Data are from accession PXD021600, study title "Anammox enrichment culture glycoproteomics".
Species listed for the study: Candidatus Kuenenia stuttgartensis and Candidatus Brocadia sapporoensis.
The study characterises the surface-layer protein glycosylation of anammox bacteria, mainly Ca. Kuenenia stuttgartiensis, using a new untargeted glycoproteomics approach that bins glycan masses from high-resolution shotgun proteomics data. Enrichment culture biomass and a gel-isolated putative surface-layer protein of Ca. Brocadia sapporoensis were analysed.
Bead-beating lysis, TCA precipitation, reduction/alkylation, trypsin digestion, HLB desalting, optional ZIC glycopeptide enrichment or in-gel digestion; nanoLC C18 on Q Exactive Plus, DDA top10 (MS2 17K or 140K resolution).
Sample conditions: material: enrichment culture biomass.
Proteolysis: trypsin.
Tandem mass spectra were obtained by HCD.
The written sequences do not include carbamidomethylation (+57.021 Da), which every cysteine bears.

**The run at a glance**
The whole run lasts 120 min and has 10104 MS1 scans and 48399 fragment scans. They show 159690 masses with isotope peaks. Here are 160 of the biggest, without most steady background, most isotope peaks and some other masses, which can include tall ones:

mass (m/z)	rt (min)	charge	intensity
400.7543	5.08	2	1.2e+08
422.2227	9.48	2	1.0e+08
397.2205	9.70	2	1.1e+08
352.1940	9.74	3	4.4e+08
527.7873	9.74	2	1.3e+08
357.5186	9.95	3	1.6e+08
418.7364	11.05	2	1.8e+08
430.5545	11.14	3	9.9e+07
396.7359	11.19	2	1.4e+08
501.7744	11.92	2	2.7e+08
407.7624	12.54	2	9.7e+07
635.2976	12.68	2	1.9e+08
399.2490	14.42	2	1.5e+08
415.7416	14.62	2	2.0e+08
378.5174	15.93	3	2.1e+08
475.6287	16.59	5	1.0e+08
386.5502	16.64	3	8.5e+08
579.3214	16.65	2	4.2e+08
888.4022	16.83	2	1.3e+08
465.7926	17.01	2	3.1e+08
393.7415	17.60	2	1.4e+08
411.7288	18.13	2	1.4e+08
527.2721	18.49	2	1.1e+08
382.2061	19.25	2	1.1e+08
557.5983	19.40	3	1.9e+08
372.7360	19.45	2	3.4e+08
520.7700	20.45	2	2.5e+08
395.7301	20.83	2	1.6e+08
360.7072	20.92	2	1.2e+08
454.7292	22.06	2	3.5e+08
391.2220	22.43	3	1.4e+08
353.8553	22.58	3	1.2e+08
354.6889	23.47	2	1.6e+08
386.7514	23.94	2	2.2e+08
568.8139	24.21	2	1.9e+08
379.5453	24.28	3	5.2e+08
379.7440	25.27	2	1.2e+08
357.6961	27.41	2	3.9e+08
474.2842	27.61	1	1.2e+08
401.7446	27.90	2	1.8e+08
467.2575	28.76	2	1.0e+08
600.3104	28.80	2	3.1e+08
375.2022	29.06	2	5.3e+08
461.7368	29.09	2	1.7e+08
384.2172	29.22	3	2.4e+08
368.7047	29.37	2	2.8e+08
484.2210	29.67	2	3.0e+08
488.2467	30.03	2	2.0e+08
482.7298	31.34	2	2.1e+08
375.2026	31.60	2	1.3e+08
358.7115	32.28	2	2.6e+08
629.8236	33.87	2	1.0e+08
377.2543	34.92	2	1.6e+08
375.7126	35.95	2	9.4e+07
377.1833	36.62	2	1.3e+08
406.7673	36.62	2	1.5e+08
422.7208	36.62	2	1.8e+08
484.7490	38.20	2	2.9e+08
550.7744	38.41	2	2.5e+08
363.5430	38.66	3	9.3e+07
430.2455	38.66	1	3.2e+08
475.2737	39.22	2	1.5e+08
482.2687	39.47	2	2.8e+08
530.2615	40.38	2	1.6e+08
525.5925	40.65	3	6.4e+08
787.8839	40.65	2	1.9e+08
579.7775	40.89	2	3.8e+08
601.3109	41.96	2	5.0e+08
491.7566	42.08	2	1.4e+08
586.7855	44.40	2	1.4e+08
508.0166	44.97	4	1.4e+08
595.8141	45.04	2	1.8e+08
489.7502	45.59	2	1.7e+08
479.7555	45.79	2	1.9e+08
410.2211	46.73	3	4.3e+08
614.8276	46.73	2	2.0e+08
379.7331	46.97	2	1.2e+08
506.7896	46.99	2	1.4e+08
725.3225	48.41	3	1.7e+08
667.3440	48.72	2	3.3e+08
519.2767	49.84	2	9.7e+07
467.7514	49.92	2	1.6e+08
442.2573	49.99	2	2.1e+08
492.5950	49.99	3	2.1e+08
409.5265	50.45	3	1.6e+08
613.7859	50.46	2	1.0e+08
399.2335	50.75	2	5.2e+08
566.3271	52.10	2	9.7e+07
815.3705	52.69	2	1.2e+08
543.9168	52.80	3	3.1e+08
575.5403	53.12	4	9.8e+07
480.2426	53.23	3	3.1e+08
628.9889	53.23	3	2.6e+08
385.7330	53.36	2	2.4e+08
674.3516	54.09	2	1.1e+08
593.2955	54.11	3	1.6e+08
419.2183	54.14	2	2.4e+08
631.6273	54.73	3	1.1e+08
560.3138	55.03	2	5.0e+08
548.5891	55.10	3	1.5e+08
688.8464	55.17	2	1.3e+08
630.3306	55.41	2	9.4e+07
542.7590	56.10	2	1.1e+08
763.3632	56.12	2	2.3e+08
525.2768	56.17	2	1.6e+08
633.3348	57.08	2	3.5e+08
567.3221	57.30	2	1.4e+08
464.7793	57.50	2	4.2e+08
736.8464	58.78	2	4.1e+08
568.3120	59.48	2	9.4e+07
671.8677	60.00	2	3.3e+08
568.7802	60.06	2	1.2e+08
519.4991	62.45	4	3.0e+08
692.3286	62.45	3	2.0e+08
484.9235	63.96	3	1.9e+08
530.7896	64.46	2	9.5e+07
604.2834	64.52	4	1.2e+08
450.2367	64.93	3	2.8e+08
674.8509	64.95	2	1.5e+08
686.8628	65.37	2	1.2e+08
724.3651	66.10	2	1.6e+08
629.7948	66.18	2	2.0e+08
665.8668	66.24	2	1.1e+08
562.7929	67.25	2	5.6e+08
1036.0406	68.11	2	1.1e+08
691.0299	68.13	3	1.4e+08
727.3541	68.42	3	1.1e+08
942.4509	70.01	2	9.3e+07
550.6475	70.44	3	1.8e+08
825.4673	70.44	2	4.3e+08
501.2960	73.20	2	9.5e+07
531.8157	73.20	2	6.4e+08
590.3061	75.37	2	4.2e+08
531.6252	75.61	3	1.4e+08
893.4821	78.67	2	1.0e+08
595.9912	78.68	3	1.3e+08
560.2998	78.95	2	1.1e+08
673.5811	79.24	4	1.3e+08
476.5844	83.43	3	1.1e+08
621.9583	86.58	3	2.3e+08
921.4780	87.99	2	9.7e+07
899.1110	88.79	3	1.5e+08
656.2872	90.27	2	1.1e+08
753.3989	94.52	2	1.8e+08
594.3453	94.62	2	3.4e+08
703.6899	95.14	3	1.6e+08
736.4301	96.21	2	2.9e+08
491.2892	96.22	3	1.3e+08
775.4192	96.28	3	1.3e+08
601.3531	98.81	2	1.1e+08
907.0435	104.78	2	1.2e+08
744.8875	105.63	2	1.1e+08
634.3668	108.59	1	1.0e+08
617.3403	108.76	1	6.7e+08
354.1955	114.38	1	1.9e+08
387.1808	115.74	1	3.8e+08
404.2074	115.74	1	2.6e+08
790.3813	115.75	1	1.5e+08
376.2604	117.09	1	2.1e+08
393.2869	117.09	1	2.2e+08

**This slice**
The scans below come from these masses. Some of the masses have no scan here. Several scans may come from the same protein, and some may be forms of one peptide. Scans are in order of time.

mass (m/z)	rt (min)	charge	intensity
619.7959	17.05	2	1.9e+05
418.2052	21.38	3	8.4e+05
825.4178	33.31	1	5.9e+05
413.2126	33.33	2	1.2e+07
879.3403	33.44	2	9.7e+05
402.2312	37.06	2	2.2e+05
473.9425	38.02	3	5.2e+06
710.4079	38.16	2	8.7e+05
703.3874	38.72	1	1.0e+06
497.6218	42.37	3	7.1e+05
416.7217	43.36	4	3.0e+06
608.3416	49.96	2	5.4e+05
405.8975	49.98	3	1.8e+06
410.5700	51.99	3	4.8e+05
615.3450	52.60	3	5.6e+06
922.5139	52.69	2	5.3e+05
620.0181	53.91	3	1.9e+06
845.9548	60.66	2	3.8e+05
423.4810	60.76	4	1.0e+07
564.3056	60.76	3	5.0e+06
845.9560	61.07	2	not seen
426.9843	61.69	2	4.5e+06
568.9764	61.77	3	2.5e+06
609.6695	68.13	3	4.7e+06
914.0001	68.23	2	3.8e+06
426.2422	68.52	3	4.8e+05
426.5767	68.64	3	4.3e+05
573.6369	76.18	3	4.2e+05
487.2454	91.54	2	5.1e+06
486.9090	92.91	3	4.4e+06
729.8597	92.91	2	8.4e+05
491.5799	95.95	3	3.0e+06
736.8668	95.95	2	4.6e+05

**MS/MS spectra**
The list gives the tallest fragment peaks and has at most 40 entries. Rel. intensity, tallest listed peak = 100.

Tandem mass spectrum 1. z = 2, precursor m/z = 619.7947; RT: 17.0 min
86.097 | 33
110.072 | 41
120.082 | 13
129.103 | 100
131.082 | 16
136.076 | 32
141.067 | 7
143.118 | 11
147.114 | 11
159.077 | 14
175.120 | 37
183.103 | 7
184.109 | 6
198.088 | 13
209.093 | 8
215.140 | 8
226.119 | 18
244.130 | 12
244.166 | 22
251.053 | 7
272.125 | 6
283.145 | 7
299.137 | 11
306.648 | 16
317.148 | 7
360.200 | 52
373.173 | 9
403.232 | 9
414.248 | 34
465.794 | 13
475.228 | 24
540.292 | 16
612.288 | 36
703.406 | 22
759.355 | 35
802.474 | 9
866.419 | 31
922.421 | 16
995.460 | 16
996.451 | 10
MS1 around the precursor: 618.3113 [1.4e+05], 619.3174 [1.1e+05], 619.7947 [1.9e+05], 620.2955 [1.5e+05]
Identified fragments:
- immonium H, 110.07
- immonium Y, 136.08
- y1, 175.12
- b2-H2O, 226.12
- b2, 244.13
- b3, 373.17
- y3, 403.23
- y4, 540.29
- y6, 866.42
- y7, 995.46
Proposed peptides:
#1 DKEYYHVER [0.98]

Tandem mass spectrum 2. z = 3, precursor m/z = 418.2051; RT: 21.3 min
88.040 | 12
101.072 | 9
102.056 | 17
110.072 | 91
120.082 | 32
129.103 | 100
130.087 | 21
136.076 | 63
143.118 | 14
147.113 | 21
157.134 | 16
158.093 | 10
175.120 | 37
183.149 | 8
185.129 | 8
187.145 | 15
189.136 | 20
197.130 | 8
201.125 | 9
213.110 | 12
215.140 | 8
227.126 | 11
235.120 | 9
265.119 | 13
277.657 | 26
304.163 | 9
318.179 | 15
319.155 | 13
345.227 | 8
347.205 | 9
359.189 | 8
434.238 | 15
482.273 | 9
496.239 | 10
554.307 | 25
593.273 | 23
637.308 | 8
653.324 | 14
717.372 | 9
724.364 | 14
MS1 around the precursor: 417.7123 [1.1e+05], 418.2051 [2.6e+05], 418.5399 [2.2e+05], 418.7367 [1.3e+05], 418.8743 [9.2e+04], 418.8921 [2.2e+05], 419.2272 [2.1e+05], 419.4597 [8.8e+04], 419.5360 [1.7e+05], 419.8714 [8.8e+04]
Identified fragments:
- a1, 88.04
- immonium E, 102.06
- immonium H, 110.07
- immonium Y, 136.08
- y1-NH3, 158.09
- y1, 175.12
- y4++, 277.66
- y2, 318.18
- y5++, 359.19
- y7-H2O++, 496.24
- y4, 554.31
- y5, 717.37
Proposed peptides:
#1 DKEYYHVE[Methyl]R [0.85]

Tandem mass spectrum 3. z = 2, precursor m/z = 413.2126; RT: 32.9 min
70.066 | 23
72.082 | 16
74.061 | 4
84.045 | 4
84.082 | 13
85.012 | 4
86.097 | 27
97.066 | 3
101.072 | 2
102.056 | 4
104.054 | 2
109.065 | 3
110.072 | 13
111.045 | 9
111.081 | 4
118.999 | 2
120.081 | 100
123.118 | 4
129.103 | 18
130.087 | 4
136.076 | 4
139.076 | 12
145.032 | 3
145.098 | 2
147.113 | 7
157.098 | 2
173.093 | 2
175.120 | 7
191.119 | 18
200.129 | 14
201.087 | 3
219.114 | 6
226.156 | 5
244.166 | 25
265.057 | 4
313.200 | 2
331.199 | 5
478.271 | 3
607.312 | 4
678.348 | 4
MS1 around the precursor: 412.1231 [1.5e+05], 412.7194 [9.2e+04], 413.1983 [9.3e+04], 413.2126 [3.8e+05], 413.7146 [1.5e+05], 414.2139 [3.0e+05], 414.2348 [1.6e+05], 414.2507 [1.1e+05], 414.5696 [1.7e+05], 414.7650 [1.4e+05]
Identified fragments:
- immonium P, 70.07
- immonium E-H2O, 84.05
- immonium K-NH3, 84.08
- immonium E, 102.06
- immonium F, 120.08
- y1-H2O, 129.10
- y1-NH3, 130.09
- y1, 147.11
- AE-CO internal, 173.09
- a2, 191.12
- AE internal, 201.09
- b2, 219.11
- y2-H2O, 226.16
- y2, 244.17
- y3, 331.20
- y4, 478.27
- y5, 607.31
- y6, 678.35
Proposed peptides:
#1 FAEFSPK [0.99]

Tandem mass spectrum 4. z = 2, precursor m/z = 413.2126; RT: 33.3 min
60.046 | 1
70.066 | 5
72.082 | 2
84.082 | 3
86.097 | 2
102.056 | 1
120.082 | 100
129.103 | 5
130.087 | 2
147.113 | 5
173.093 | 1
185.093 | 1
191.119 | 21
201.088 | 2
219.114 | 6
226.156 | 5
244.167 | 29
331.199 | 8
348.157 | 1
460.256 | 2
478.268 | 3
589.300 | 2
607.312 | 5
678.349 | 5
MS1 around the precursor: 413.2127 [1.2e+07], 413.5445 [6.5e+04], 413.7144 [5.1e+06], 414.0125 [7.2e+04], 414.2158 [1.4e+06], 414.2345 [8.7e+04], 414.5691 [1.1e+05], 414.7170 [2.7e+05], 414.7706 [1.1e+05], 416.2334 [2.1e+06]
The same precursor as scan 3 and at about the same time. Shared peaks include scan 3's b2, y1, y2, y3, y4, y5 and y6.
Identified fragments:
- immonium S, 60.05
- immonium P, 70.07
- immonium K-NH3, 84.08
- immonium E, 102.06
- immonium F, 120.08
- y1-H2O, 129.10
- y1-NH3, 130.09
- y1, 147.11
- AE-CO internal, 173.09
- SP internal, 185.09
- a2, 191.12
- AE internal, 201.09
- b2, 219.11
- y2-H2O, 226.16
- y2, 244.17
- y3, 331.20
- b3, 348.16
- y4-H2O, 460.26
- y4, 478.27
- y5-H2O, 589.30
- y5, 607.31
- y6, 678.35
Proposed peptides:
#1 FAEFSPK [0.99]

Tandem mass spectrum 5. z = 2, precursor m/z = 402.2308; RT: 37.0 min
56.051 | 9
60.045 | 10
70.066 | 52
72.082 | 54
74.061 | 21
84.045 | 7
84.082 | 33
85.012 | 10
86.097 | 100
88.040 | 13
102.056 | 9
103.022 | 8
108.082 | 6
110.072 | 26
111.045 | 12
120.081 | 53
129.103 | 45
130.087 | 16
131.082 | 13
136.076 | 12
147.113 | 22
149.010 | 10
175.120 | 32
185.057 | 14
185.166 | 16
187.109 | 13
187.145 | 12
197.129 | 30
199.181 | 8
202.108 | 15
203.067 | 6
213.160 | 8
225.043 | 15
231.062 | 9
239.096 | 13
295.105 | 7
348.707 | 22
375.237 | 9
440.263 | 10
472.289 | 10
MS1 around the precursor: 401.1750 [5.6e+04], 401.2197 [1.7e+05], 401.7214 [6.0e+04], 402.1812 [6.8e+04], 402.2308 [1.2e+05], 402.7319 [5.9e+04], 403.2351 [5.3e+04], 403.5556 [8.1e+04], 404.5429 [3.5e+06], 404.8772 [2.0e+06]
Identified fragments: none
Proposed peptides: no confident match

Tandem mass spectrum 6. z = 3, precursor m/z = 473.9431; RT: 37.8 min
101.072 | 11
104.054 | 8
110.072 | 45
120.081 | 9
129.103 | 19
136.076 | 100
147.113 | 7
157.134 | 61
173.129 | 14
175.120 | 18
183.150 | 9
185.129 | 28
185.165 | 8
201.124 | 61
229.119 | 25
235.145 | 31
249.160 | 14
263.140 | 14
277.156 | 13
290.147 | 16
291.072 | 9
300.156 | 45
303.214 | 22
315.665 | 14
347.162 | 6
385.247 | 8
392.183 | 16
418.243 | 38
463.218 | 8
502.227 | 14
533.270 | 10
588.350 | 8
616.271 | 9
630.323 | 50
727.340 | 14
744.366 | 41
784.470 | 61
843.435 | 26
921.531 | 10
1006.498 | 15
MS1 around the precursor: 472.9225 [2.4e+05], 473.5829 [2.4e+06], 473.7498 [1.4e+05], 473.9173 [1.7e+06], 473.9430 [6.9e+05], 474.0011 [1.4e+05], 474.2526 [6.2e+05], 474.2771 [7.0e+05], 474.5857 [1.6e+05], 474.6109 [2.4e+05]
Identified fragments:
- immonium Q, 101.07
- immonium H, 110.07
- a2, 173.13
- y1, 175.12
- b2, 201.12
- VATL internal, 385.25
- y5, 588.35
- y7, 784.47
- y8, 921.53
Proposed peptides:
#1 LSGLQHPVATLQR [0.80]

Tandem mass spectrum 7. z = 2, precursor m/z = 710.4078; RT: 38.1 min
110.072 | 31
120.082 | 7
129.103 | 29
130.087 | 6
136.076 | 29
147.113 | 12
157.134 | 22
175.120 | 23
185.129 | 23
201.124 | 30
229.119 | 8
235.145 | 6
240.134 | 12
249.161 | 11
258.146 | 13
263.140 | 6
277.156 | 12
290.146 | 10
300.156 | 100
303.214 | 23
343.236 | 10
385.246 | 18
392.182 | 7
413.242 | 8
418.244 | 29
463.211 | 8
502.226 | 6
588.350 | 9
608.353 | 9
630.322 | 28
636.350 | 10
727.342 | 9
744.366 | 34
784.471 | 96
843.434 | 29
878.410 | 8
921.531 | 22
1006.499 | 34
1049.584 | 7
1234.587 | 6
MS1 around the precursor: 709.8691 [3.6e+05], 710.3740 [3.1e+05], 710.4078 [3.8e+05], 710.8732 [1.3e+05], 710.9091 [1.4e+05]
Identified fragments:
- immonium H, 110.07
- y1, 175.12
- b2, 201.12
- b3-H2O, 240.13
- b3, 258.15
- VATL internal, 385.25
- y5, 588.35
- a6, 608.35
- b6, 636.35
- y7, 784.47
- y8, 921.53
- y9, 1049.58
Proposed peptides:
#1 LSGLQHPVATLQR [0.99]

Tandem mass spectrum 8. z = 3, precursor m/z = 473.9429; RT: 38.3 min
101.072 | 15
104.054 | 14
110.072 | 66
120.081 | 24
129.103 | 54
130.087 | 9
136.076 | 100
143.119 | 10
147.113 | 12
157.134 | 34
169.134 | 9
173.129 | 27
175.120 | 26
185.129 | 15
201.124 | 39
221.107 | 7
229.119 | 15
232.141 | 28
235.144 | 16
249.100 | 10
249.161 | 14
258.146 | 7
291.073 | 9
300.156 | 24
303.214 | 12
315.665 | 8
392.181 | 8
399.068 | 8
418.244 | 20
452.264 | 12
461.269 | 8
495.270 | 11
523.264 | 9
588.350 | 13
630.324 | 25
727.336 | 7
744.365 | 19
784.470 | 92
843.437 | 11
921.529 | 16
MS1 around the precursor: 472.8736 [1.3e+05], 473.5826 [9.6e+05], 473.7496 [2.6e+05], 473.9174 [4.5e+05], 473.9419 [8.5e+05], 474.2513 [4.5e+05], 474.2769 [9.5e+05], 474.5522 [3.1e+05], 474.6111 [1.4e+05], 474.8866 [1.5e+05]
The same neutral mass as scan 7, at another charge and at about the same time. Shared peaks include that scan's b2, b3, y1, y5, y7 and y8.
Identified fragments:
- immonium Q, 101.07
- immonium H, 110.07
- a2, 173.13
- y1, 175.12
- b2, 201.12
- b3, 258.15
- y8++, 461.27
- y5, 588.35
- y7, 784.47
- y8, 921.53
Proposed peptides:
#1 LSGLQHPVATLQR [0.99]

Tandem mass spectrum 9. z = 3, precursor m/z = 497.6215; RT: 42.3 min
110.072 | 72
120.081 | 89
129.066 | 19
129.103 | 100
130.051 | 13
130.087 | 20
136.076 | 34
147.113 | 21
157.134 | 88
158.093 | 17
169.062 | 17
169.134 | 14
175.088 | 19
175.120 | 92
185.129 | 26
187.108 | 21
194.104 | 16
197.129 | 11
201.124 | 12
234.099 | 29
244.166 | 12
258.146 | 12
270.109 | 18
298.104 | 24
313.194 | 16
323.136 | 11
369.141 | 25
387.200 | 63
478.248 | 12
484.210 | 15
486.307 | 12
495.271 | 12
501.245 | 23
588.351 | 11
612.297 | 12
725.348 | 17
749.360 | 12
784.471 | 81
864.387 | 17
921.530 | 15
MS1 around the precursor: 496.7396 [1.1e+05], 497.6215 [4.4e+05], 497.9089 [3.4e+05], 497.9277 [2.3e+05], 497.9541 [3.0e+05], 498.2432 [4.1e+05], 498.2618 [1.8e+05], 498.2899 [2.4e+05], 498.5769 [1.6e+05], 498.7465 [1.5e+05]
Compared with scan 8, the neutral mass is about 71.04 Da heavier. Shared peaks include scan 8's y1, y5, y7 and y8.
Identified fragments:
- immonium H, 110.07
- a2, 157.13
- y1-NH3, 158.09
- y1, 175.12
- b2, 185.13
- a3, 244.17
- LSG internal, 258.15
- y5, 588.35
- y7, 784.47
- y8, 921.53
Proposed peptides:
#1 ALSGLQHPVATLQR [0.85]

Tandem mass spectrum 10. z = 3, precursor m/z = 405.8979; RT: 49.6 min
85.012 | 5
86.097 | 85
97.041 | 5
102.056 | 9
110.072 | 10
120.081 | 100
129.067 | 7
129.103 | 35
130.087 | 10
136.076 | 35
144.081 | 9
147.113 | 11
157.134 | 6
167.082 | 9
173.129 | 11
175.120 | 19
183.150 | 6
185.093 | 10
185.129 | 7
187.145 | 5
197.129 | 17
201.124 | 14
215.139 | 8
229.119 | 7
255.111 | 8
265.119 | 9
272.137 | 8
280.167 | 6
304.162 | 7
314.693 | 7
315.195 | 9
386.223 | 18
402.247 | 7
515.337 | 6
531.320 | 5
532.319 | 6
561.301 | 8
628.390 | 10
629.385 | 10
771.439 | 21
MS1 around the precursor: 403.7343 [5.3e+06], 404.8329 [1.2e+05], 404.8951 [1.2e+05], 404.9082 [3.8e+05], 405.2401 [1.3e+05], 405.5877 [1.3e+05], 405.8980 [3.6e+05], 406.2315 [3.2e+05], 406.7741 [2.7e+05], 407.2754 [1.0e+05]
Identified fragments:
- immonium L/I, 86.10
- immonium E, 102.06
- immonium F, 120.08
- PS-H2O internal, 167.08
- SL-CO internal, 173.13
- y1, 175.12
- PS internal, 185.09
- SL internal, 201.12
- y2, 304.16
- y6++, 386.22
- y4, 561.30
- y6, 771.44
Proposed peptides:
#1 FPSLPLKEER [0.90]

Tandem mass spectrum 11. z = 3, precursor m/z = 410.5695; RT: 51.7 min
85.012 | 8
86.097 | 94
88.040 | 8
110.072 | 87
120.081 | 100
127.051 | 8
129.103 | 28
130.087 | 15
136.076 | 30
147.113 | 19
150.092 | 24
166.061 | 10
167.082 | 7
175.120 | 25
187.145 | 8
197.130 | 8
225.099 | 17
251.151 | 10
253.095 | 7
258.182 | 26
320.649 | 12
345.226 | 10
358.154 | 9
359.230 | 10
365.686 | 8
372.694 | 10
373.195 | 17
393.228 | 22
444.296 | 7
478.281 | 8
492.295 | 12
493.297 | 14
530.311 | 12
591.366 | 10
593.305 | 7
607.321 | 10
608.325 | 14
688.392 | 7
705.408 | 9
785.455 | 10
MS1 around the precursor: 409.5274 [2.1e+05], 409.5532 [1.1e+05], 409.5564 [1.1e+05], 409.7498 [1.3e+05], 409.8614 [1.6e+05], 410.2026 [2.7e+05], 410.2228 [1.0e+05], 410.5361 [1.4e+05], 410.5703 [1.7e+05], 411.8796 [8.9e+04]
Identified fragments:
- immonium L/I, 86.10
- immonium F, 120.08
- y1, 175.12
- y6++, 393.23
- y5, 688.39
- y6, 785.46
Proposed peptides:
#1 FPSLPLKEE[Methyl]R [0.15]
#2 FPSLPLKE[Methyl]ER [0.15]
#3 FPSLPLK[Methyl]EER [0.05]
Same sequence; the site is what is uncertain.

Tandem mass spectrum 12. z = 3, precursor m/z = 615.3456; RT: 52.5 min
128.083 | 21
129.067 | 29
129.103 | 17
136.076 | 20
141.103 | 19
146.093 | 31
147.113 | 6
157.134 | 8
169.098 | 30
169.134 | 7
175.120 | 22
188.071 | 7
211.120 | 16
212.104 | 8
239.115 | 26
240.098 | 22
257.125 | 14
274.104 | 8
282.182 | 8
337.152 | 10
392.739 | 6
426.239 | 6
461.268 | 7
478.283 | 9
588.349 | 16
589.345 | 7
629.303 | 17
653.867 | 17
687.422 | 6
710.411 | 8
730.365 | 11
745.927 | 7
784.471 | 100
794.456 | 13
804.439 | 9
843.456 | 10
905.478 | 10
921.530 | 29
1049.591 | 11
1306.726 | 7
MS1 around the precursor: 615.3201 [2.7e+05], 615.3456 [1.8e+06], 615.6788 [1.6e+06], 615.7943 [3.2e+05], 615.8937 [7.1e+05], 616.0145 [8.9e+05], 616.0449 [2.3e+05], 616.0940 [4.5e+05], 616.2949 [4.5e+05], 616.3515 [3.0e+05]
Relative to scan 9, this peptide measures about 353.17 Da heavier. Shared peaks include that scan's y1, y5, y7 and y8.
Identified fragments:
- PA-CO internal, 141.10
- PA internal, 169.10
- y1, 175.12
- b2-H2O, 239.12
- b2-NH3, 240.10
- b2, 257.13
- PAL internal, 282.18
- b3-NH3, 337.15
- y7++, 392.74
- PALSG internal, 426.24
- y8++, 461.27
- y5, 588.35
- y12++, 653.87
- y6, 687.42
- y13++, 710.41
- y14++, 745.93
- y7, 784.47
- y15++, 794.46
- y8, 921.53
- y9, 1049.59
- y12, 1306.73
Proposed peptides:
#1 QQPALSGLQHPVATLQR [0.99]

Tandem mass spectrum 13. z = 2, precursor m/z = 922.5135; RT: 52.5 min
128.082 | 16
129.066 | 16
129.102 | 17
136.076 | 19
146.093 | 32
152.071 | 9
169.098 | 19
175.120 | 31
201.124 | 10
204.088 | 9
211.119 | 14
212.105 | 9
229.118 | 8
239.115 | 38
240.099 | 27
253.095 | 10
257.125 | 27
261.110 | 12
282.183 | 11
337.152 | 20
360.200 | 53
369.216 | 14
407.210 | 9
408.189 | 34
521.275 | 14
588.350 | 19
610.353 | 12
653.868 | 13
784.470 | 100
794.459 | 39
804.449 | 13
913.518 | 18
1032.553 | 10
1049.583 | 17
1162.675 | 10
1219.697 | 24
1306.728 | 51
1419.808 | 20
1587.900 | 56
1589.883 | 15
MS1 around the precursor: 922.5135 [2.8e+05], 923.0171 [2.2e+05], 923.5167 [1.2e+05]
Same neutral mass as scan 12, at another charge and at about the same time. Shared peaks include scan 12's b2, y1, y5, y7, y9, y12, y12++ and y15++.
Identified fragments:
- PA internal, 169.10
- y1, 175.12
- LS internal, 201.12
- b2-H2O, 239.12
- b2-NH3, 240.10
- b2, 257.13
- PAL internal, 282.18
- b3-NH3, 337.15
- PALS internal, 369.22
- b4-H2O, 407.21
- b4-NH3, 408.19
- b5-NH3, 521.28
- y5, 588.35
- y11++, 610.35
- y12++, 653.87
- y7, 784.47
- y15++, 794.46
- p-H2O++, 913.52
- y9-NH3, 1032.55
- y9, 1049.58
- y10, 1162.68
- y11, 1219.70
- y12, 1306.73
- y13, 1419.81
- y15, 1587.90
Proposed peptides:
#1 QQPALSGLQHPVATLQR [0.99]

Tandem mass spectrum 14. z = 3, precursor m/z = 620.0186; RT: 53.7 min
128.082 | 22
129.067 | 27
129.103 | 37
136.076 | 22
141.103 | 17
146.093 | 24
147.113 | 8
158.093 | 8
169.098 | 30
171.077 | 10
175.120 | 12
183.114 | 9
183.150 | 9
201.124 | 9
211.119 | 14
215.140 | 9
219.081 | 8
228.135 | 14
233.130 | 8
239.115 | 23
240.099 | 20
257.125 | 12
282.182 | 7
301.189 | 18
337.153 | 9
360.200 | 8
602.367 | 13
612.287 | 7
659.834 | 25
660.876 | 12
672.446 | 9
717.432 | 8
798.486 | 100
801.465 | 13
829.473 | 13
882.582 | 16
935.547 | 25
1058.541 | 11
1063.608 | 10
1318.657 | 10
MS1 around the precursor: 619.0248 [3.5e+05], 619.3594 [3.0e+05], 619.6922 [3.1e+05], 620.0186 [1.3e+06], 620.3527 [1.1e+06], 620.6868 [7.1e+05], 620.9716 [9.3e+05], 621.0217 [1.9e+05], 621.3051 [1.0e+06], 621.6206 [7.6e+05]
Identified fragments: none
Proposed peptides: unassigned

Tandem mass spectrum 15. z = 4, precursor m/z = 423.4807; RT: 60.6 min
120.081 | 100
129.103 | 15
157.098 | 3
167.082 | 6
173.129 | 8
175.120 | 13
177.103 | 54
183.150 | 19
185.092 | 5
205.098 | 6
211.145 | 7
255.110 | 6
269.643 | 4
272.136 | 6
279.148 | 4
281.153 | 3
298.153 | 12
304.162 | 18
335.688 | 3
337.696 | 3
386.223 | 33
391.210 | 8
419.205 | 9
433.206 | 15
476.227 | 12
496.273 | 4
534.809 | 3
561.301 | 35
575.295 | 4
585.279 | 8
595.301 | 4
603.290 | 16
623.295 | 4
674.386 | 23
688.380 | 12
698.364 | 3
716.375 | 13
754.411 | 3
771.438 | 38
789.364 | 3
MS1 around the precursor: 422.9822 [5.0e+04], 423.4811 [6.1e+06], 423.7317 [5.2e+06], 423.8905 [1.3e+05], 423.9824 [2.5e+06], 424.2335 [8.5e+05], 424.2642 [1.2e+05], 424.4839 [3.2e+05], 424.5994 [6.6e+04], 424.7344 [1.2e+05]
Relative to scan 10, this peptide measures about 475.22 Da heavier. Recurring here: scan 10's y1, y2, y4, y6 and y6++.
Identified fragments:
- immonium F, 120.08
- PS-CO internal, 157.10
- PS-H2O internal, 167.08
- y1, 175.12
- a2, 177.10
- LP-CO internal, 183.15
- PS internal, 185.09
- b2, 205.10
- LP internal, 211.15
- DR internal, 272.14
- y4++, 281.15
- y2, 304.16
- y5++, 337.70
- y6++, 386.22
- FDR internal, 419.21
- y3, 433.21
- b4, 476.23
- y12+++, 496.27
- y9++, 534.81
- y4, 561.30
- a5, 595.30
- b5, 623.30
- y5, 674.39
- y6-NH3, 754.41
- y6, 771.44
- b7-H2O, 789.36
Proposed peptides:
#1 GFDRFPSLPLKEER [0.99]

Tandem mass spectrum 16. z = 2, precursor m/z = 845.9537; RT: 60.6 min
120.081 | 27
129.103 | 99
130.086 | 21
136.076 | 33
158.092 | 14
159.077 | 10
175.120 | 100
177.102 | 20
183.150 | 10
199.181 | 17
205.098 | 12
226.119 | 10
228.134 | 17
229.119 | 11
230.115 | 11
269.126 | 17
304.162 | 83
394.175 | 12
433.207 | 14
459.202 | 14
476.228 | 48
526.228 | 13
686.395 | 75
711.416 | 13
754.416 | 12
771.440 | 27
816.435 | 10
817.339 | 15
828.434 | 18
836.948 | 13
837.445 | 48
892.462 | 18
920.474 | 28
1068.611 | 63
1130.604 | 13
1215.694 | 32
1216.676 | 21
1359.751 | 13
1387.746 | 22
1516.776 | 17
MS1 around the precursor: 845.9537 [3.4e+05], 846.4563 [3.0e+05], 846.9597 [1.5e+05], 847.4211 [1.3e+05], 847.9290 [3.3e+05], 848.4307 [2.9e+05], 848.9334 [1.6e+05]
The same neutral mass as scan 15, at another charge and at about the same time. The peaks in common include scan 15's b2, b4, y1, y2, y3 and y6.
Identified fragments:
- immonium F, 120.08
- y1-NH3, 158.09
- y1, 175.12
- a2, 177.10
- b2, 205.10
- y2, 304.16
- y3, 433.21
- b4-NH3, 459.20
- b4, 476.23
- y11++, 686.40
- y6-NH3, 754.42
- y6, 771.44
- p-H2O++, 836.95
- p-NH3++, 837.45
- b8, 920.47
- y9, 1068.61
- b10, 1130.60
- a12, 1359.75
- b12, 1387.75
- b13, 1516.78
Proposed peptides:
#1 GFDRFPSLPLKEER [0.99]

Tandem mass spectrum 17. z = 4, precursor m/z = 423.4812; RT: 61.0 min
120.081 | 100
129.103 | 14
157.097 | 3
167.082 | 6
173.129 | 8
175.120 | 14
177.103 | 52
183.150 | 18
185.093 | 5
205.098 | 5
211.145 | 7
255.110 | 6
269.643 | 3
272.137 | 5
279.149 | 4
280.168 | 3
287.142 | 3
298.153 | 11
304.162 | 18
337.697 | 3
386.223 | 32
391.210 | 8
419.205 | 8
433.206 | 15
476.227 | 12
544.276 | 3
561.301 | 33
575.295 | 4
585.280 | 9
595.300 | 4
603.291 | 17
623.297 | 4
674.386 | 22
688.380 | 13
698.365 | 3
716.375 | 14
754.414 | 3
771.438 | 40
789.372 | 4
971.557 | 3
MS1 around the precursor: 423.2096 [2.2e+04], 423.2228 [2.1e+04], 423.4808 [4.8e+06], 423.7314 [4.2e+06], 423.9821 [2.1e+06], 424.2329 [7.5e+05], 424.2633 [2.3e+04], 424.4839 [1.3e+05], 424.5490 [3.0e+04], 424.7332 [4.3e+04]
The same precursor as scan 15 and at about the same time. Recurring here: that scan's y1, y2, y3, y4, y5, y5++, y6 and y6++.
Identified fragments:
- immonium F, 120.08
- PS-CO internal, 157.10
- PS-H2O internal, 167.08
- y1, 175.12
- a2, 177.10
- LP-CO internal, 183.15
- PS internal, 185.09
- b2, 205.10
- LP internal, 211.15
- DR internal, 272.14
- y2, 304.16
- y5++, 337.70
- y6++, 386.22
- FDR internal, 419.21
- y3, 433.21
- b4, 476.23
- y4-NH3, 544.28
- y4, 561.30
- a5, 595.30
- b5, 623.30
- y5, 674.39
- y6-NH3, 754.41
- y6, 771.44
- b7-H2O, 789.37
- y8, 971.56
Proposed peptides:
#1 GFDRFPSLPLKEER [0.99]

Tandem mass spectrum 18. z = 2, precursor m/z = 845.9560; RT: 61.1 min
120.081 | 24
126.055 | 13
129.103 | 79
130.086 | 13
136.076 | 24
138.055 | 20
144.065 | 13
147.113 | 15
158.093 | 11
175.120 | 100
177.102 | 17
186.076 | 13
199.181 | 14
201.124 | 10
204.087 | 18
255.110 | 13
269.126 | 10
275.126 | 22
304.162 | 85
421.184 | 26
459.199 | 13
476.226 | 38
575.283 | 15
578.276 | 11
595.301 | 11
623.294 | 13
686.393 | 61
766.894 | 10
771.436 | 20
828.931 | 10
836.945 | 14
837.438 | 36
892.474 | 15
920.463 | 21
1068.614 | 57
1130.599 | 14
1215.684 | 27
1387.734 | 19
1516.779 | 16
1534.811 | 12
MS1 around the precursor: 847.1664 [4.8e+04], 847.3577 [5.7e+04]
Same neutral mass as scan 17, at another charge and at about the same time. The peaks in common include that scan's b4, b5, y1, y2 and y6.
Identified fragments:
- immonium F, 120.08
- y1-NH3, 158.09
- y1, 175.12
- a2, 177.10
- SL internal, 201.12
- y2, 304.16
- b4-NH3, 459.20
- b4, 476.23
- a5, 595.30
- b5, 623.29
- y11++, 686.39
- y6, 771.44
- p-H2O++, 836.95
- p-NH3++, 837.44
- a8, 892.47
- b8, 920.46
- y9, 1068.61
- b10, 1130.60
- y10, 1215.68
- b12, 1387.73
- b13, 1516.78
Proposed peptides:
#1 GFDRFPSLPLKEER [0.99]

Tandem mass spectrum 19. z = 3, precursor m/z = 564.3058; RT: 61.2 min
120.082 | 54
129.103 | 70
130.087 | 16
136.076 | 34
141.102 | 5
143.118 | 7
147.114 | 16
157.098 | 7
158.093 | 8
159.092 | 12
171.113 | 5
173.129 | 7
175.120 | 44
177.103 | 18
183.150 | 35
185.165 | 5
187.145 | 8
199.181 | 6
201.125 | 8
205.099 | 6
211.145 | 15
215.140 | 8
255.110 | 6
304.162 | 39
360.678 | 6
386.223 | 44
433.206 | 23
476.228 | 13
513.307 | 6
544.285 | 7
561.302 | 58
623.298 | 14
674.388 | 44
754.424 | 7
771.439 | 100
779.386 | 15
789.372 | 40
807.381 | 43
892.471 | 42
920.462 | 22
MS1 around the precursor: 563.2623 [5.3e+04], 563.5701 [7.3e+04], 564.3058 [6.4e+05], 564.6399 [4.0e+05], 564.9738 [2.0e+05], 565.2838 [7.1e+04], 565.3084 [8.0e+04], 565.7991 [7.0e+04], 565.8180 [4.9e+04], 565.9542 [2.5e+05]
The same neutral mass as scan 17, at another charge and at about the same time. Shared peaks include that scan's b5, y1, y2, y3, y4, y5, y6 and y6++.
Identified fragments:
- immonium F, 120.08
- y1-NH3, 158.09
- SL-CO internal, 173.13
- y1, 175.12
- a2, 177.10
- LP-CO internal, 183.15
- SL internal, 201.13
- b2, 205.10
- LP internal, 211.15
- y2, 304.16
- b6++, 360.68
- y6++, 386.22
- y3, 433.21
- b4, 476.23
- y4, 561.30
- b5, 623.30
- y5, 674.39
- y6, 771.44
- a7, 779.39
- b7-H2O, 789.37
- b7, 807.38
- a8, 892.47
- b8, 920.46
Proposed peptides:
#1 GFDRFPSLPLKEER [0.99]

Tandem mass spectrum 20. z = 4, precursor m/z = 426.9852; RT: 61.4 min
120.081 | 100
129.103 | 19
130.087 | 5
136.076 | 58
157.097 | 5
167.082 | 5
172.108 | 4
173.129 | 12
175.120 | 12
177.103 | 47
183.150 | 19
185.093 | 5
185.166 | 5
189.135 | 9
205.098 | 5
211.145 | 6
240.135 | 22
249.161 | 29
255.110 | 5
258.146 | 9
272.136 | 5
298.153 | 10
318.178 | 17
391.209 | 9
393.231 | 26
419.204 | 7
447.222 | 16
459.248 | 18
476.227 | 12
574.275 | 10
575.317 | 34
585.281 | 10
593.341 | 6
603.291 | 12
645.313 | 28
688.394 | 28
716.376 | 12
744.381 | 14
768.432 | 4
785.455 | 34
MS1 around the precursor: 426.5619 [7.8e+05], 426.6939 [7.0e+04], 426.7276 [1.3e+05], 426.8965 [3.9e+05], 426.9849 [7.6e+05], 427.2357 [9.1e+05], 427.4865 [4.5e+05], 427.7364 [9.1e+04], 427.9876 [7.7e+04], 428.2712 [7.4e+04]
Identified fragments:
- immonium F, 120.08
- PS-CO internal, 157.10
- PS-H2O internal, 167.08
- y1, 175.12
- a2, 177.10
- LP-CO internal, 183.15
- PS internal, 185.09
- b2, 205.10
- LP internal, 211.15
- KE-H2O internal, 240.14
- KE internal, 258.15
- DR internal, 272.14
- y2, 318.18
- y6++, 393.23
- FDR internal, 419.20
- y3, 447.22
- b4, 476.23
- y4, 575.32
- y6-NH3, 768.43
- y6, 785.46
Proposed peptides:
#1 GFDRFPSLPLKEE[Methyl]R [0.45]
#2 GFDRFPSLPLKEER[Methyl] [0.45]
Same sequence; the site is what is uncertain.

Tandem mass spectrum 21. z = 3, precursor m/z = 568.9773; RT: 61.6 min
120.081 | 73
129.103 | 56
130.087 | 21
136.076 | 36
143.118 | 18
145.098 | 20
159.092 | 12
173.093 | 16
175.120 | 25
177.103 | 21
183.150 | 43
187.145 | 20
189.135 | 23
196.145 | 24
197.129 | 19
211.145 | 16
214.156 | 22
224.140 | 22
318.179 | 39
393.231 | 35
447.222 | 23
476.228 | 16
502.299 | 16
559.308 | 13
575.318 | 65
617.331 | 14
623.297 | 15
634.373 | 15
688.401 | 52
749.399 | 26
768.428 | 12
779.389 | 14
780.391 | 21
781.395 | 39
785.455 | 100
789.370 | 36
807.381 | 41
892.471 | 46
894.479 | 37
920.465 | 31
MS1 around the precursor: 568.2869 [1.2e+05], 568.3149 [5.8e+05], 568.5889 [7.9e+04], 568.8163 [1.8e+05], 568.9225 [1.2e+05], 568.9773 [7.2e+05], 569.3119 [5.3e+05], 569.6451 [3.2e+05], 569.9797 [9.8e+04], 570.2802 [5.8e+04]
Against scan 18, this peptide measures about 14.01 Da heavier. The peaks in common include that scan's b4, b5, b8 and y1. Shifted by that mass: scan 18's y2 to 318.18, y6 to 785.46.
Identified fragments:
- immonium F, 120.08
- y1, 175.12
- a2, 177.10
- LP-CO internal, 183.15
- LP internal, 211.15
- y2, 318.18
- y6++, 393.23
- y3, 447.22
- b4, 476.23
- y4, 575.32
- b5, 623.30
- y5, 688.40
- y6-NH3, 768.43
- a7, 779.39
- y6, 785.46
- b7-H2O, 789.37
- b7, 807.38
- a8, 892.47
- b8, 920.47
Proposed peptides:
#1 GFDRFPSLPLKEE[Methyl]R [0.60]
#2 GFDRFPSLPLKEER[Methyl] [0.20]
#3 GFDRFPSLPLKE[Methyl]ER [0.10]
Same sequence; the site is what is uncertain.

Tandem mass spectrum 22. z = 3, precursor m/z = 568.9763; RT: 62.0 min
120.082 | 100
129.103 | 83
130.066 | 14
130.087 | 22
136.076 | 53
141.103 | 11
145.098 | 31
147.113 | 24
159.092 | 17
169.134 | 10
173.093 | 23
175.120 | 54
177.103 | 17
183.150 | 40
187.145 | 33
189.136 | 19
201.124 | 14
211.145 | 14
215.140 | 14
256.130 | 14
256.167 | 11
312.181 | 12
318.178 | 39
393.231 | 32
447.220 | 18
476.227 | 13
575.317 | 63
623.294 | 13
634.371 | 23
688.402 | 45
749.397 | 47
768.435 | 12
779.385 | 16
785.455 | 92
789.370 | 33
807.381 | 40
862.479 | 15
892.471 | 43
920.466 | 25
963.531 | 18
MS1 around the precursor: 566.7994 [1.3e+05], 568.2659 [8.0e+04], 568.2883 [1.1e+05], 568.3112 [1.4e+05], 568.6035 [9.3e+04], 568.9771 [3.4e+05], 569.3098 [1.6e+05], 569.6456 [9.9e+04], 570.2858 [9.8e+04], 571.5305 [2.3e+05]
Against scan 18, the neutral mass is about 14.01 Da heavier. Shared peaks include scan 18's b4, b5, b8 and y1. Shifted by that mass: that scan's y2 to 318.18, y6 to 785.46.
Identified fragments:
- immonium F, 120.08
- y1, 175.12
- a2, 177.10
- LP-CO internal, 183.15
- SL internal, 201.12
- LP internal, 211.15
- y2, 318.18
- y6++, 393.23
- y3, 447.22
- b4, 476.23
- y4, 575.32
- b5, 623.29
- y5, 688.40
- y6-NH3, 768.44
- a7, 779.39
- y6, 785.46
- b7-H2O, 789.37
- b7, 807.38
- a8, 892.47
- b8, 920.47
Proposed peptides:
#1 GFDRFPSLPLKEE[Methyl]R [0.70]
#2 GFDRFPSLPLKEER[Methyl] [0.10]
#3 GFDRFPSLPLKE[Methyl]ER [0.10]
Same sequence; the site is what is uncertain.

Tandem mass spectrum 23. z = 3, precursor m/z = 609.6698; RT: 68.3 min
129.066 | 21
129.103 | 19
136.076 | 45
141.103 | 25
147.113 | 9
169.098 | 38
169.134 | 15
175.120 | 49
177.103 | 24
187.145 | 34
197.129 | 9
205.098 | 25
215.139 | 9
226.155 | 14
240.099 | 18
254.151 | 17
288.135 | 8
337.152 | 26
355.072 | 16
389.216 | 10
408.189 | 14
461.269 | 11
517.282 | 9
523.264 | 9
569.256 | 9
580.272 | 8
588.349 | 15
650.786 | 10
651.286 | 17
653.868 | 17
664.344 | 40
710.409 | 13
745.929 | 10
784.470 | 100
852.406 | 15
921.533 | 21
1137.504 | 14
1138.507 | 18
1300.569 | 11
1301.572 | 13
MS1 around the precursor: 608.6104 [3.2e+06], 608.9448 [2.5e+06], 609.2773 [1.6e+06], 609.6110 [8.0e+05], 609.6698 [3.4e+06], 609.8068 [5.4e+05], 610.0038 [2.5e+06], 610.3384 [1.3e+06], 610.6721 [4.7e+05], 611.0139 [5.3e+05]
Relative to scan 13, this peptide measures about 17.02 Da lighter. The peaks in common include that scan's y1, y5, y7 and y12++. Shifted by that mass: scan 13's b2 to 240.10.
Identified fragments:
- y1, 175.12
- b2, 240.10
- b3, 337.15
- b4, 408.19
- y8++, 461.27
- y5, 588.35
- y12++, 653.87
- y13++, 710.41
- y14++, 745.93
- y7, 784.47
- y8, 921.53
Proposed peptides:
#1 [Gln->pyro-Glu]-QQPALSGLQHPVATLQR [0.99]

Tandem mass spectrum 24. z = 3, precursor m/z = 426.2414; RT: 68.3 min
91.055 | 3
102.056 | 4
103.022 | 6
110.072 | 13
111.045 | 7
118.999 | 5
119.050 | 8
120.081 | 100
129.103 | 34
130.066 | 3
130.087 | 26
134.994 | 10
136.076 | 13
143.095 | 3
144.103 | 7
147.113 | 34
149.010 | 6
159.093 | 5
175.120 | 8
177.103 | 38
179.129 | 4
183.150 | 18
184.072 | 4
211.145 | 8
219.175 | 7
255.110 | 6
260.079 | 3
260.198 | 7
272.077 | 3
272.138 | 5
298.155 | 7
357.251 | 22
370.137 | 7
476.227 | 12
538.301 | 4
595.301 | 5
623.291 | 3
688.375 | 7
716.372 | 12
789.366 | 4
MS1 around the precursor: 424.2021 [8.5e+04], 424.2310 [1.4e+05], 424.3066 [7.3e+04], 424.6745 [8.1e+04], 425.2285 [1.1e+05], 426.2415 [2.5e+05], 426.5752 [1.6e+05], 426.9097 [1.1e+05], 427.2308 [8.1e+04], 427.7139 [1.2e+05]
Relative to scan 15, the neutral mass is about 414.19 Da lighter. The peaks in common include that scan's b4 and b5. Shifted by that mass, divided by the ion's charge: scan 15's y4 to 147.11 (y1 here), y5 to 260.20 (y2 here), y6 to 357.25 (y3 here), y6++ to 179.13 (y3++ here).
Identified fragments:
- immonium F, 120.08
- y1-H2O, 129.10
- y1-NH3, 130.09
- y1, 147.11
- a2, 177.10
- y3++, 179.13
- LP-CO internal, 183.15
- LP internal, 211.15
- y2, 260.20
- DR internal, 272.14
- y3, 357.25
- b4, 476.23
- a5, 595.30
- b5, 623.29
- b7-H2O, 789.37
Proposed peptides:
#1 GFDRFPSLPLK [0.99]

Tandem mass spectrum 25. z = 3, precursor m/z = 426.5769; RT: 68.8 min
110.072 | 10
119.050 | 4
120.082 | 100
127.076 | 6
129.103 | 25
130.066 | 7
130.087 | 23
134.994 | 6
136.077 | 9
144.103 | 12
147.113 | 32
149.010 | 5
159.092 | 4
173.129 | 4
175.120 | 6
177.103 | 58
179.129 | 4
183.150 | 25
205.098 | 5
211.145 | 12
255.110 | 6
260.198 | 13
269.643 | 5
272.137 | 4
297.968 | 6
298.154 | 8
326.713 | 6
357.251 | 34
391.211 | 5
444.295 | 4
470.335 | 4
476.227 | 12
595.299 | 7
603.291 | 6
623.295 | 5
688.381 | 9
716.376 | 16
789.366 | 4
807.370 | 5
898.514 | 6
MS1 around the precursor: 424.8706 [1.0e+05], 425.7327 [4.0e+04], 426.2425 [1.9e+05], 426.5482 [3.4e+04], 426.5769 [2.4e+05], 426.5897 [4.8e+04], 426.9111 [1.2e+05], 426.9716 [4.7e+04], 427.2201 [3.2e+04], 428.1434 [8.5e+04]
Identified fragments:
- immonium F, 120.08
- y1-H2O, 129.10
- y1-NH3, 130.09
- y1, 147.11
- a2, 177.10
- y3++, 179.13
- LP-CO internal, 183.15
- b2, 205.10
- LP internal, 211.15
- y2, 260.20
- DR internal, 272.14
- y3, 357.25
- y4, 470.34
- b4, 476.23
- a5, 595.30
- b5, 623.30
- b7-H2O, 789.37
Proposed peptides:
#1 GFDRFPSLPLK as its M+1 isotope [0.99]

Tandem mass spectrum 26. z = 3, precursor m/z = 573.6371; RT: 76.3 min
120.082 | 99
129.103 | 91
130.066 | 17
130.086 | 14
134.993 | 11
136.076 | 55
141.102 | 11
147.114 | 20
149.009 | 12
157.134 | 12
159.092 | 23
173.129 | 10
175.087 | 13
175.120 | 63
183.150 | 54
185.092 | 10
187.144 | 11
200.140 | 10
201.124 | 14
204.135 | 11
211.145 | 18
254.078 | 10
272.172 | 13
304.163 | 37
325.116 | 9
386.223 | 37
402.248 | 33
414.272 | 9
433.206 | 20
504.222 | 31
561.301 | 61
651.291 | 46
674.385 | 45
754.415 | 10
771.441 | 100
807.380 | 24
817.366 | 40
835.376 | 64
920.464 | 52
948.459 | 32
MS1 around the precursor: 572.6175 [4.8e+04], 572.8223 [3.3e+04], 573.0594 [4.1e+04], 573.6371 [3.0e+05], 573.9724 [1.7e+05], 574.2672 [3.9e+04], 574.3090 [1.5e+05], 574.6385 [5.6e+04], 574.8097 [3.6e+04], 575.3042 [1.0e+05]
Against scan 18, this peptide measures about 27.99 Da heavier. Recurring here: that scan's y1, y2 and y6. Moved by the same mass: scan 18's b4 to 504.22, b5 to 651.29, b8 to 948.46.
Identified fragments:
- immonium F, 120.08
- SL-CO internal, 173.13
- y1, 175.12
- LP-CO internal, 183.15
- PS internal, 185.09
- SL internal, 201.12
- LP internal, 211.15
- y2, 304.16
- y6++, 386.22
- y3, 433.21
- b4, 504.22
- y4, 561.30
- b5, 651.29
- y5, 674.39
- y6-NH3, 754.42
- y6, 771.44
- a7, 807.38
- b7-H2O, 817.37
- b7, 835.38
- a8, 920.46
- b8, 948.46
Proposed peptides:
#1 [Formyl]-GFDRFPSLPLKEER [0.85]

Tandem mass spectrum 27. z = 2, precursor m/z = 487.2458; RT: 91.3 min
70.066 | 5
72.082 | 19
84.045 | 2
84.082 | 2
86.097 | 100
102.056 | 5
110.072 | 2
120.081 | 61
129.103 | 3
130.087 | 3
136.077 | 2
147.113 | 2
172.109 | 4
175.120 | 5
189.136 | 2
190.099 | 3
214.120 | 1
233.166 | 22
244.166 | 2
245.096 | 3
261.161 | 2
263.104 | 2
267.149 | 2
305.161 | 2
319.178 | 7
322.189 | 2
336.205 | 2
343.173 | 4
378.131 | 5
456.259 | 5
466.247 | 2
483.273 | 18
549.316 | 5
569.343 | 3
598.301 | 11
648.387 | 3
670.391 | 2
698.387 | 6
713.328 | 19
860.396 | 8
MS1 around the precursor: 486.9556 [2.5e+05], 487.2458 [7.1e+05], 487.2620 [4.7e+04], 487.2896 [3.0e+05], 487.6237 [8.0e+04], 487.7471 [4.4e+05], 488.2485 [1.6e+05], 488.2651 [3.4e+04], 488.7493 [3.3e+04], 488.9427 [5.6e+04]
Identified fragments:
- immonium L/I, 86.10
- immonium F, 120.08
- y1-NH3, 172.11
- y1, 189.14
- a2, 233.17
- b2, 261.16
- FD internal, 263.10
- y2-NH3, 319.18
- y2, 336.21
- FDD internal, 378.13
- y3-NH3, 466.25
- y3, 483.27
- y4, 598.30
- y5, 713.33
- y6, 860.40
Proposed peptides:
#1 LFDDFFR[Methyl] [0.90]

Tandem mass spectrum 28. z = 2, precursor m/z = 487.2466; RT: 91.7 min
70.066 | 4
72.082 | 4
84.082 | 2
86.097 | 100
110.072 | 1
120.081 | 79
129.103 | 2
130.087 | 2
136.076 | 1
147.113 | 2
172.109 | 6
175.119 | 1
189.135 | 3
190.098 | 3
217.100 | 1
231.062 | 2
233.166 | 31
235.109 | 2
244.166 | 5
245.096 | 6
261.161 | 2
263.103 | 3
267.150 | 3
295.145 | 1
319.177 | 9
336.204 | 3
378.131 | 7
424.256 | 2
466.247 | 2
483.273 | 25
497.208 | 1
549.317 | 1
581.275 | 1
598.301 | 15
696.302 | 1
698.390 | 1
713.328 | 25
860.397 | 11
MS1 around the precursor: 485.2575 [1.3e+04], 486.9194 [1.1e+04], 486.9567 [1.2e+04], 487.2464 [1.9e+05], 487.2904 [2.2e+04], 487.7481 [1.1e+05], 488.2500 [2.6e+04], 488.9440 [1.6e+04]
Same precursor as scan 27 and at about the same time. Shared peaks include scan 27's b2, y1, y2, y3, y4, y5 and y6.
Identified fragments:
- immonium L/I, 86.10
- immonium F, 120.08
- y1-NH3, 172.11
- y1, 189.14
- DD internal, 231.06
- a2, 233.17
- FD-CO internal, 235.11
- b2, 261.16
- FD internal, 263.10
- FF-CO internal, 267.15
- FF internal, 295.15
- y2-NH3, 319.18
- y2, 336.20
- FDD internal, 378.13
- y3-NH3, 466.25
- y3, 483.27
- y4-NH3, 581.28
- y4, 598.30
- y5-NH3, 696.30
- y5, 713.33
- y6, 860.40
Proposed peptides:
#1 LFDDFFR[Methyl] [0.90]

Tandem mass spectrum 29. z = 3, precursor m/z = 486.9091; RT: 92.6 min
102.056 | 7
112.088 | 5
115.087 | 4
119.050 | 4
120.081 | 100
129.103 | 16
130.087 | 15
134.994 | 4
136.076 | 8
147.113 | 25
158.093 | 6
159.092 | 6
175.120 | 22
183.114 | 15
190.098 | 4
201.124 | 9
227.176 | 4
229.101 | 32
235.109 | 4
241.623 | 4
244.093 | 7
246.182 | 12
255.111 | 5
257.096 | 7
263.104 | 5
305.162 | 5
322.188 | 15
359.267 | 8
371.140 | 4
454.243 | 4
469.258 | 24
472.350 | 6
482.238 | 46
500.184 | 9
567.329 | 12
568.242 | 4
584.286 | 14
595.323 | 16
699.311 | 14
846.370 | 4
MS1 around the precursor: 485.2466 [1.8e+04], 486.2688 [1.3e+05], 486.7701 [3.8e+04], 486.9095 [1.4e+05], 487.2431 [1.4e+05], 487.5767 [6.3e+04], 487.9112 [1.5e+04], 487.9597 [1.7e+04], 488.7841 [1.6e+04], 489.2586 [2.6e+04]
Identified fragments:
- a1, 102.06
- immonium R-NH3, 112.09
- immonium F, 120.08
- y1-NH3, 158.09
- y1, 175.12
- a2, 201.12
- FD-CO internal, 235.11
- b4-H2O++, 241.62
- FD internal, 263.10
- y2-NH3, 305.16
- y2, 322.19
- y3, 469.26
- b4-H2O, 482.24
- y4, 584.29
- b5-H2O, 595.32
- y5, 699.31
Proposed peptides:
#1 EVDRLFDDFFR [0.99]

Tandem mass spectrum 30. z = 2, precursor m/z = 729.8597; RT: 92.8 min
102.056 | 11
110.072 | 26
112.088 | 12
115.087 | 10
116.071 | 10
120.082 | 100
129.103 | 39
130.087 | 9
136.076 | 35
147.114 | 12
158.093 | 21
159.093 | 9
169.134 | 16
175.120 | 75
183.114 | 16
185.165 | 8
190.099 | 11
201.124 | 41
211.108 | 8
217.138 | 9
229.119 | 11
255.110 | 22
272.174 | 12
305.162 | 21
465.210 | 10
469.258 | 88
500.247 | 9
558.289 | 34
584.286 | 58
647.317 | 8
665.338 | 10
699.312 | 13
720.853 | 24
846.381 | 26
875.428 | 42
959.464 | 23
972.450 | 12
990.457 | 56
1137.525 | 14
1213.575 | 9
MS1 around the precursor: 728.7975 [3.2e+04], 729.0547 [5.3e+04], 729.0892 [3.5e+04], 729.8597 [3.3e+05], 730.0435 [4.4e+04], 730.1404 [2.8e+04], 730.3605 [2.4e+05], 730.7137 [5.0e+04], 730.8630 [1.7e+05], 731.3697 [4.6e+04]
Same neutral mass as scan 29, in a different charge state and at about the same time. The peaks in common include that scan's y1, y3, y4 and y5.
Identified fragments:
- a1, 102.06
- immonium R-NH3, 112.09
- immonium F, 120.08
- y1-NH3, 158.09
- y1, 175.12
- a2, 201.12
- b2-H2O, 211.11
- b2, 229.12
- y2-NH3, 305.16
- y3, 469.26
- b4, 500.25
- y8++, 558.29
- y4, 584.29
- y10++, 665.34
- y5, 699.31
- p-H2O++, 720.85
- y6, 846.38
- b7, 875.43
- y7, 959.46
- b8-H2O, 972.45
- b8, 990.46
- b9, 1137.53
- y9-NH3, 1213.58
Proposed peptides:
#1 EVDRLFDDFFR [0.99]

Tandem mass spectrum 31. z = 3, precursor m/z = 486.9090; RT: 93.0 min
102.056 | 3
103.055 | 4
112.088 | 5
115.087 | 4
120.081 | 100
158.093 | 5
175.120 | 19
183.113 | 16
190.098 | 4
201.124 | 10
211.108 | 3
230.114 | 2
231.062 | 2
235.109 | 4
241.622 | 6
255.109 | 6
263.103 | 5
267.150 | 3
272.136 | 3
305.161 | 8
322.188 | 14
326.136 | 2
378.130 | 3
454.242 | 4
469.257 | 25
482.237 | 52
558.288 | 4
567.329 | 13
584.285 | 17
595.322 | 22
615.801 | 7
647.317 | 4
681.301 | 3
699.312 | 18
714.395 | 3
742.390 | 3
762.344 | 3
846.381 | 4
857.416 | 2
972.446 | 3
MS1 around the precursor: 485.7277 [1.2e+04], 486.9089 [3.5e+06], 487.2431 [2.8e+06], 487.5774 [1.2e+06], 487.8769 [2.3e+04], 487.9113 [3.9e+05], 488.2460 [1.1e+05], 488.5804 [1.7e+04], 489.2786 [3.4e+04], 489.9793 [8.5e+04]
Same precursor as scan 29 and at about the same time. Recurring here: scan 29's y1, y2, y3, y4 and y5.
Identified fragments:
- a1, 102.06
- immonium R-NH3, 112.09
- immonium F, 120.08
- y1-NH3, 158.09
- y1, 175.12
- a2, 201.12
- b2-H2O, 211.11
- DD internal, 231.06
- FD-CO internal, 235.11
- b4-H2O++, 241.62
- FD internal, 263.10
- DR internal, 272.14
- y2-NH3, 305.16
- y2, 322.19
- b3-H2O, 326.14
- FDD internal, 378.13
- y3, 469.26
- b4-H2O, 482.24
- y8++, 558.29
- y4, 584.29
- b5-H2O, 595.32
- y9++, 615.80
- y5-H2O, 681.30
- y5, 699.31
- b6-H2O, 742.39
- y6, 846.38
- b7-H2O, 857.42
- b8-H2O, 972.45
Proposed peptides:
#1 EVDRLFDDFFR [0.99]

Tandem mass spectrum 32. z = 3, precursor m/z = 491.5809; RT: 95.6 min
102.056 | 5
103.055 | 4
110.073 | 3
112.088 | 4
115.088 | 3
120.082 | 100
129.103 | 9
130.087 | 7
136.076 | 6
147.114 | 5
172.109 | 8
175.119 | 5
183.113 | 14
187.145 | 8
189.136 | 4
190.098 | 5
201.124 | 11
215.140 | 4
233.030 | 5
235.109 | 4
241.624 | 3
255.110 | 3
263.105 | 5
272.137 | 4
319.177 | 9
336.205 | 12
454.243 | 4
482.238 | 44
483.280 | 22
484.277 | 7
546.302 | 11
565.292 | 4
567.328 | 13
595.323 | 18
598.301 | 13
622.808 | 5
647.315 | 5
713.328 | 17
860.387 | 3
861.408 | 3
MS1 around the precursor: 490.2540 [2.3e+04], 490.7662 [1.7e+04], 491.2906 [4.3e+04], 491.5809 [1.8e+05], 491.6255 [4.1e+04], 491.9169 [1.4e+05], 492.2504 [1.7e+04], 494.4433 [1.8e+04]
Relative to scan 29, the neutral mass is about 14.02 Da heavier. Shifted by that mass: scan 29's y1 to 189.14, y2 to 336.21, y4 to 598.30, y5 to 713.33.
Identified fragments:
- a1, 102.06
- immonium R-NH3, 112.09
- immonium F, 120.08
- y1-NH3, 172.11
- y1, 189.14
- a2, 201.12
- FD-CO internal, 235.11
- b4-H2O++, 241.62
- FD internal, 263.11
- DR internal, 272.14
- y2-NH3, 319.18
- y2, 336.21
- b4-H2O, 482.24
- y8++, 565.29
- b5-H2O, 595.32
- y4, 598.30
- y9++, 622.81
- y5, 713.33
- y6, 860.39
Proposed peptides:
#1 EVDRLFDDFFR[Methyl] [0.90]

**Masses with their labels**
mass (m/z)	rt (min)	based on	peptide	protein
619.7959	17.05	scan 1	DKEYYHVER	hspC
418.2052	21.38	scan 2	DKEYYHVE[Methyl]R	hspC
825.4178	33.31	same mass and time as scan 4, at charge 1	FAEFSPK	hspC
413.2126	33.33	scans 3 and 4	FAEFSPK	hspC
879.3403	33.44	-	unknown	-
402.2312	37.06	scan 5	unknown	-
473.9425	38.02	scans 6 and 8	LSGLQHPVATLQR	hspC
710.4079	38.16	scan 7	LSGLQHPVATLQR	hspC
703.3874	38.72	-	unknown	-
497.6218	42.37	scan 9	ALSGLQHPVATLQR	hspC
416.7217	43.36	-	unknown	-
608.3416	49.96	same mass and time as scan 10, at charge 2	FPSLPLKEER	hspC
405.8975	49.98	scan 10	FPSLPLKEER	hspC
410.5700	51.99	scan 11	FPSLPLKEE[Methyl]R (only a guess)	hspC, if the peptide is right
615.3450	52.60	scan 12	QQPALSGLQHPVATLQR	hspC
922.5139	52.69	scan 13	QQPALSGLQHPVATLQR	hspC
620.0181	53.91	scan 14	unknown	-
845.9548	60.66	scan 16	GFDRFPSLPLKEER	hspC
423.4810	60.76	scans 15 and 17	GFDRFPSLPLKEER	hspC
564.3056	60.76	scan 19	GFDRFPSLPLKEER	hspC
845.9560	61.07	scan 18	GFDRFPSLPLKEER	hspC
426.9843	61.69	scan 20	GFDRFPSLPLKEE[Methyl]R (site uncertain)	hspC
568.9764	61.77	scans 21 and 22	GFDRFPSLPLKEE[Methyl]R (site uncertain)	hspC
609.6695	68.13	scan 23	[Gln->pyro-Glu]-QQPALSGLQHPVATLQR	hspC
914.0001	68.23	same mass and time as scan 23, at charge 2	[Gln->pyro-Glu]-QQPALSGLQHPVATLQR	hspC
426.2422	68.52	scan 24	GFDRFPSLPLK	hspC
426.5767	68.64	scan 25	GFDRFPSLPLK as its M+1 isotope	hspC
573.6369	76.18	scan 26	[Formyl]-GFDRFPSLPLKEER	hspC
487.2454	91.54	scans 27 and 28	LFDDFFR[Methyl]	hspC
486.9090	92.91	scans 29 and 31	EVDRLFDDFFR	hspC
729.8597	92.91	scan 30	EVDRLFDDFFR	hspC
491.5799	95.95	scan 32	EVDRLFDDFFR[Methyl]	hspC
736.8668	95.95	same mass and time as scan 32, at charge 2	EVDRLFDDFFR[Methyl]	hspC

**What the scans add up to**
- Scans 1, 2, 3, 4, 7, 8, 9, 10, 12, 13, 15, 16, 17, 18, 19, 20, 21, 22, 23, 24, 25, 26, 27, 28, 29, 30, 31 and 32: 10 peptides of Small heat shock protein C2 (hspC, Q1Q416, Kuenenia stuttgartiensis). These scans cover residues 14-62 and 109-117 of its 168 residues. Scans 6 and 11 may belong here too.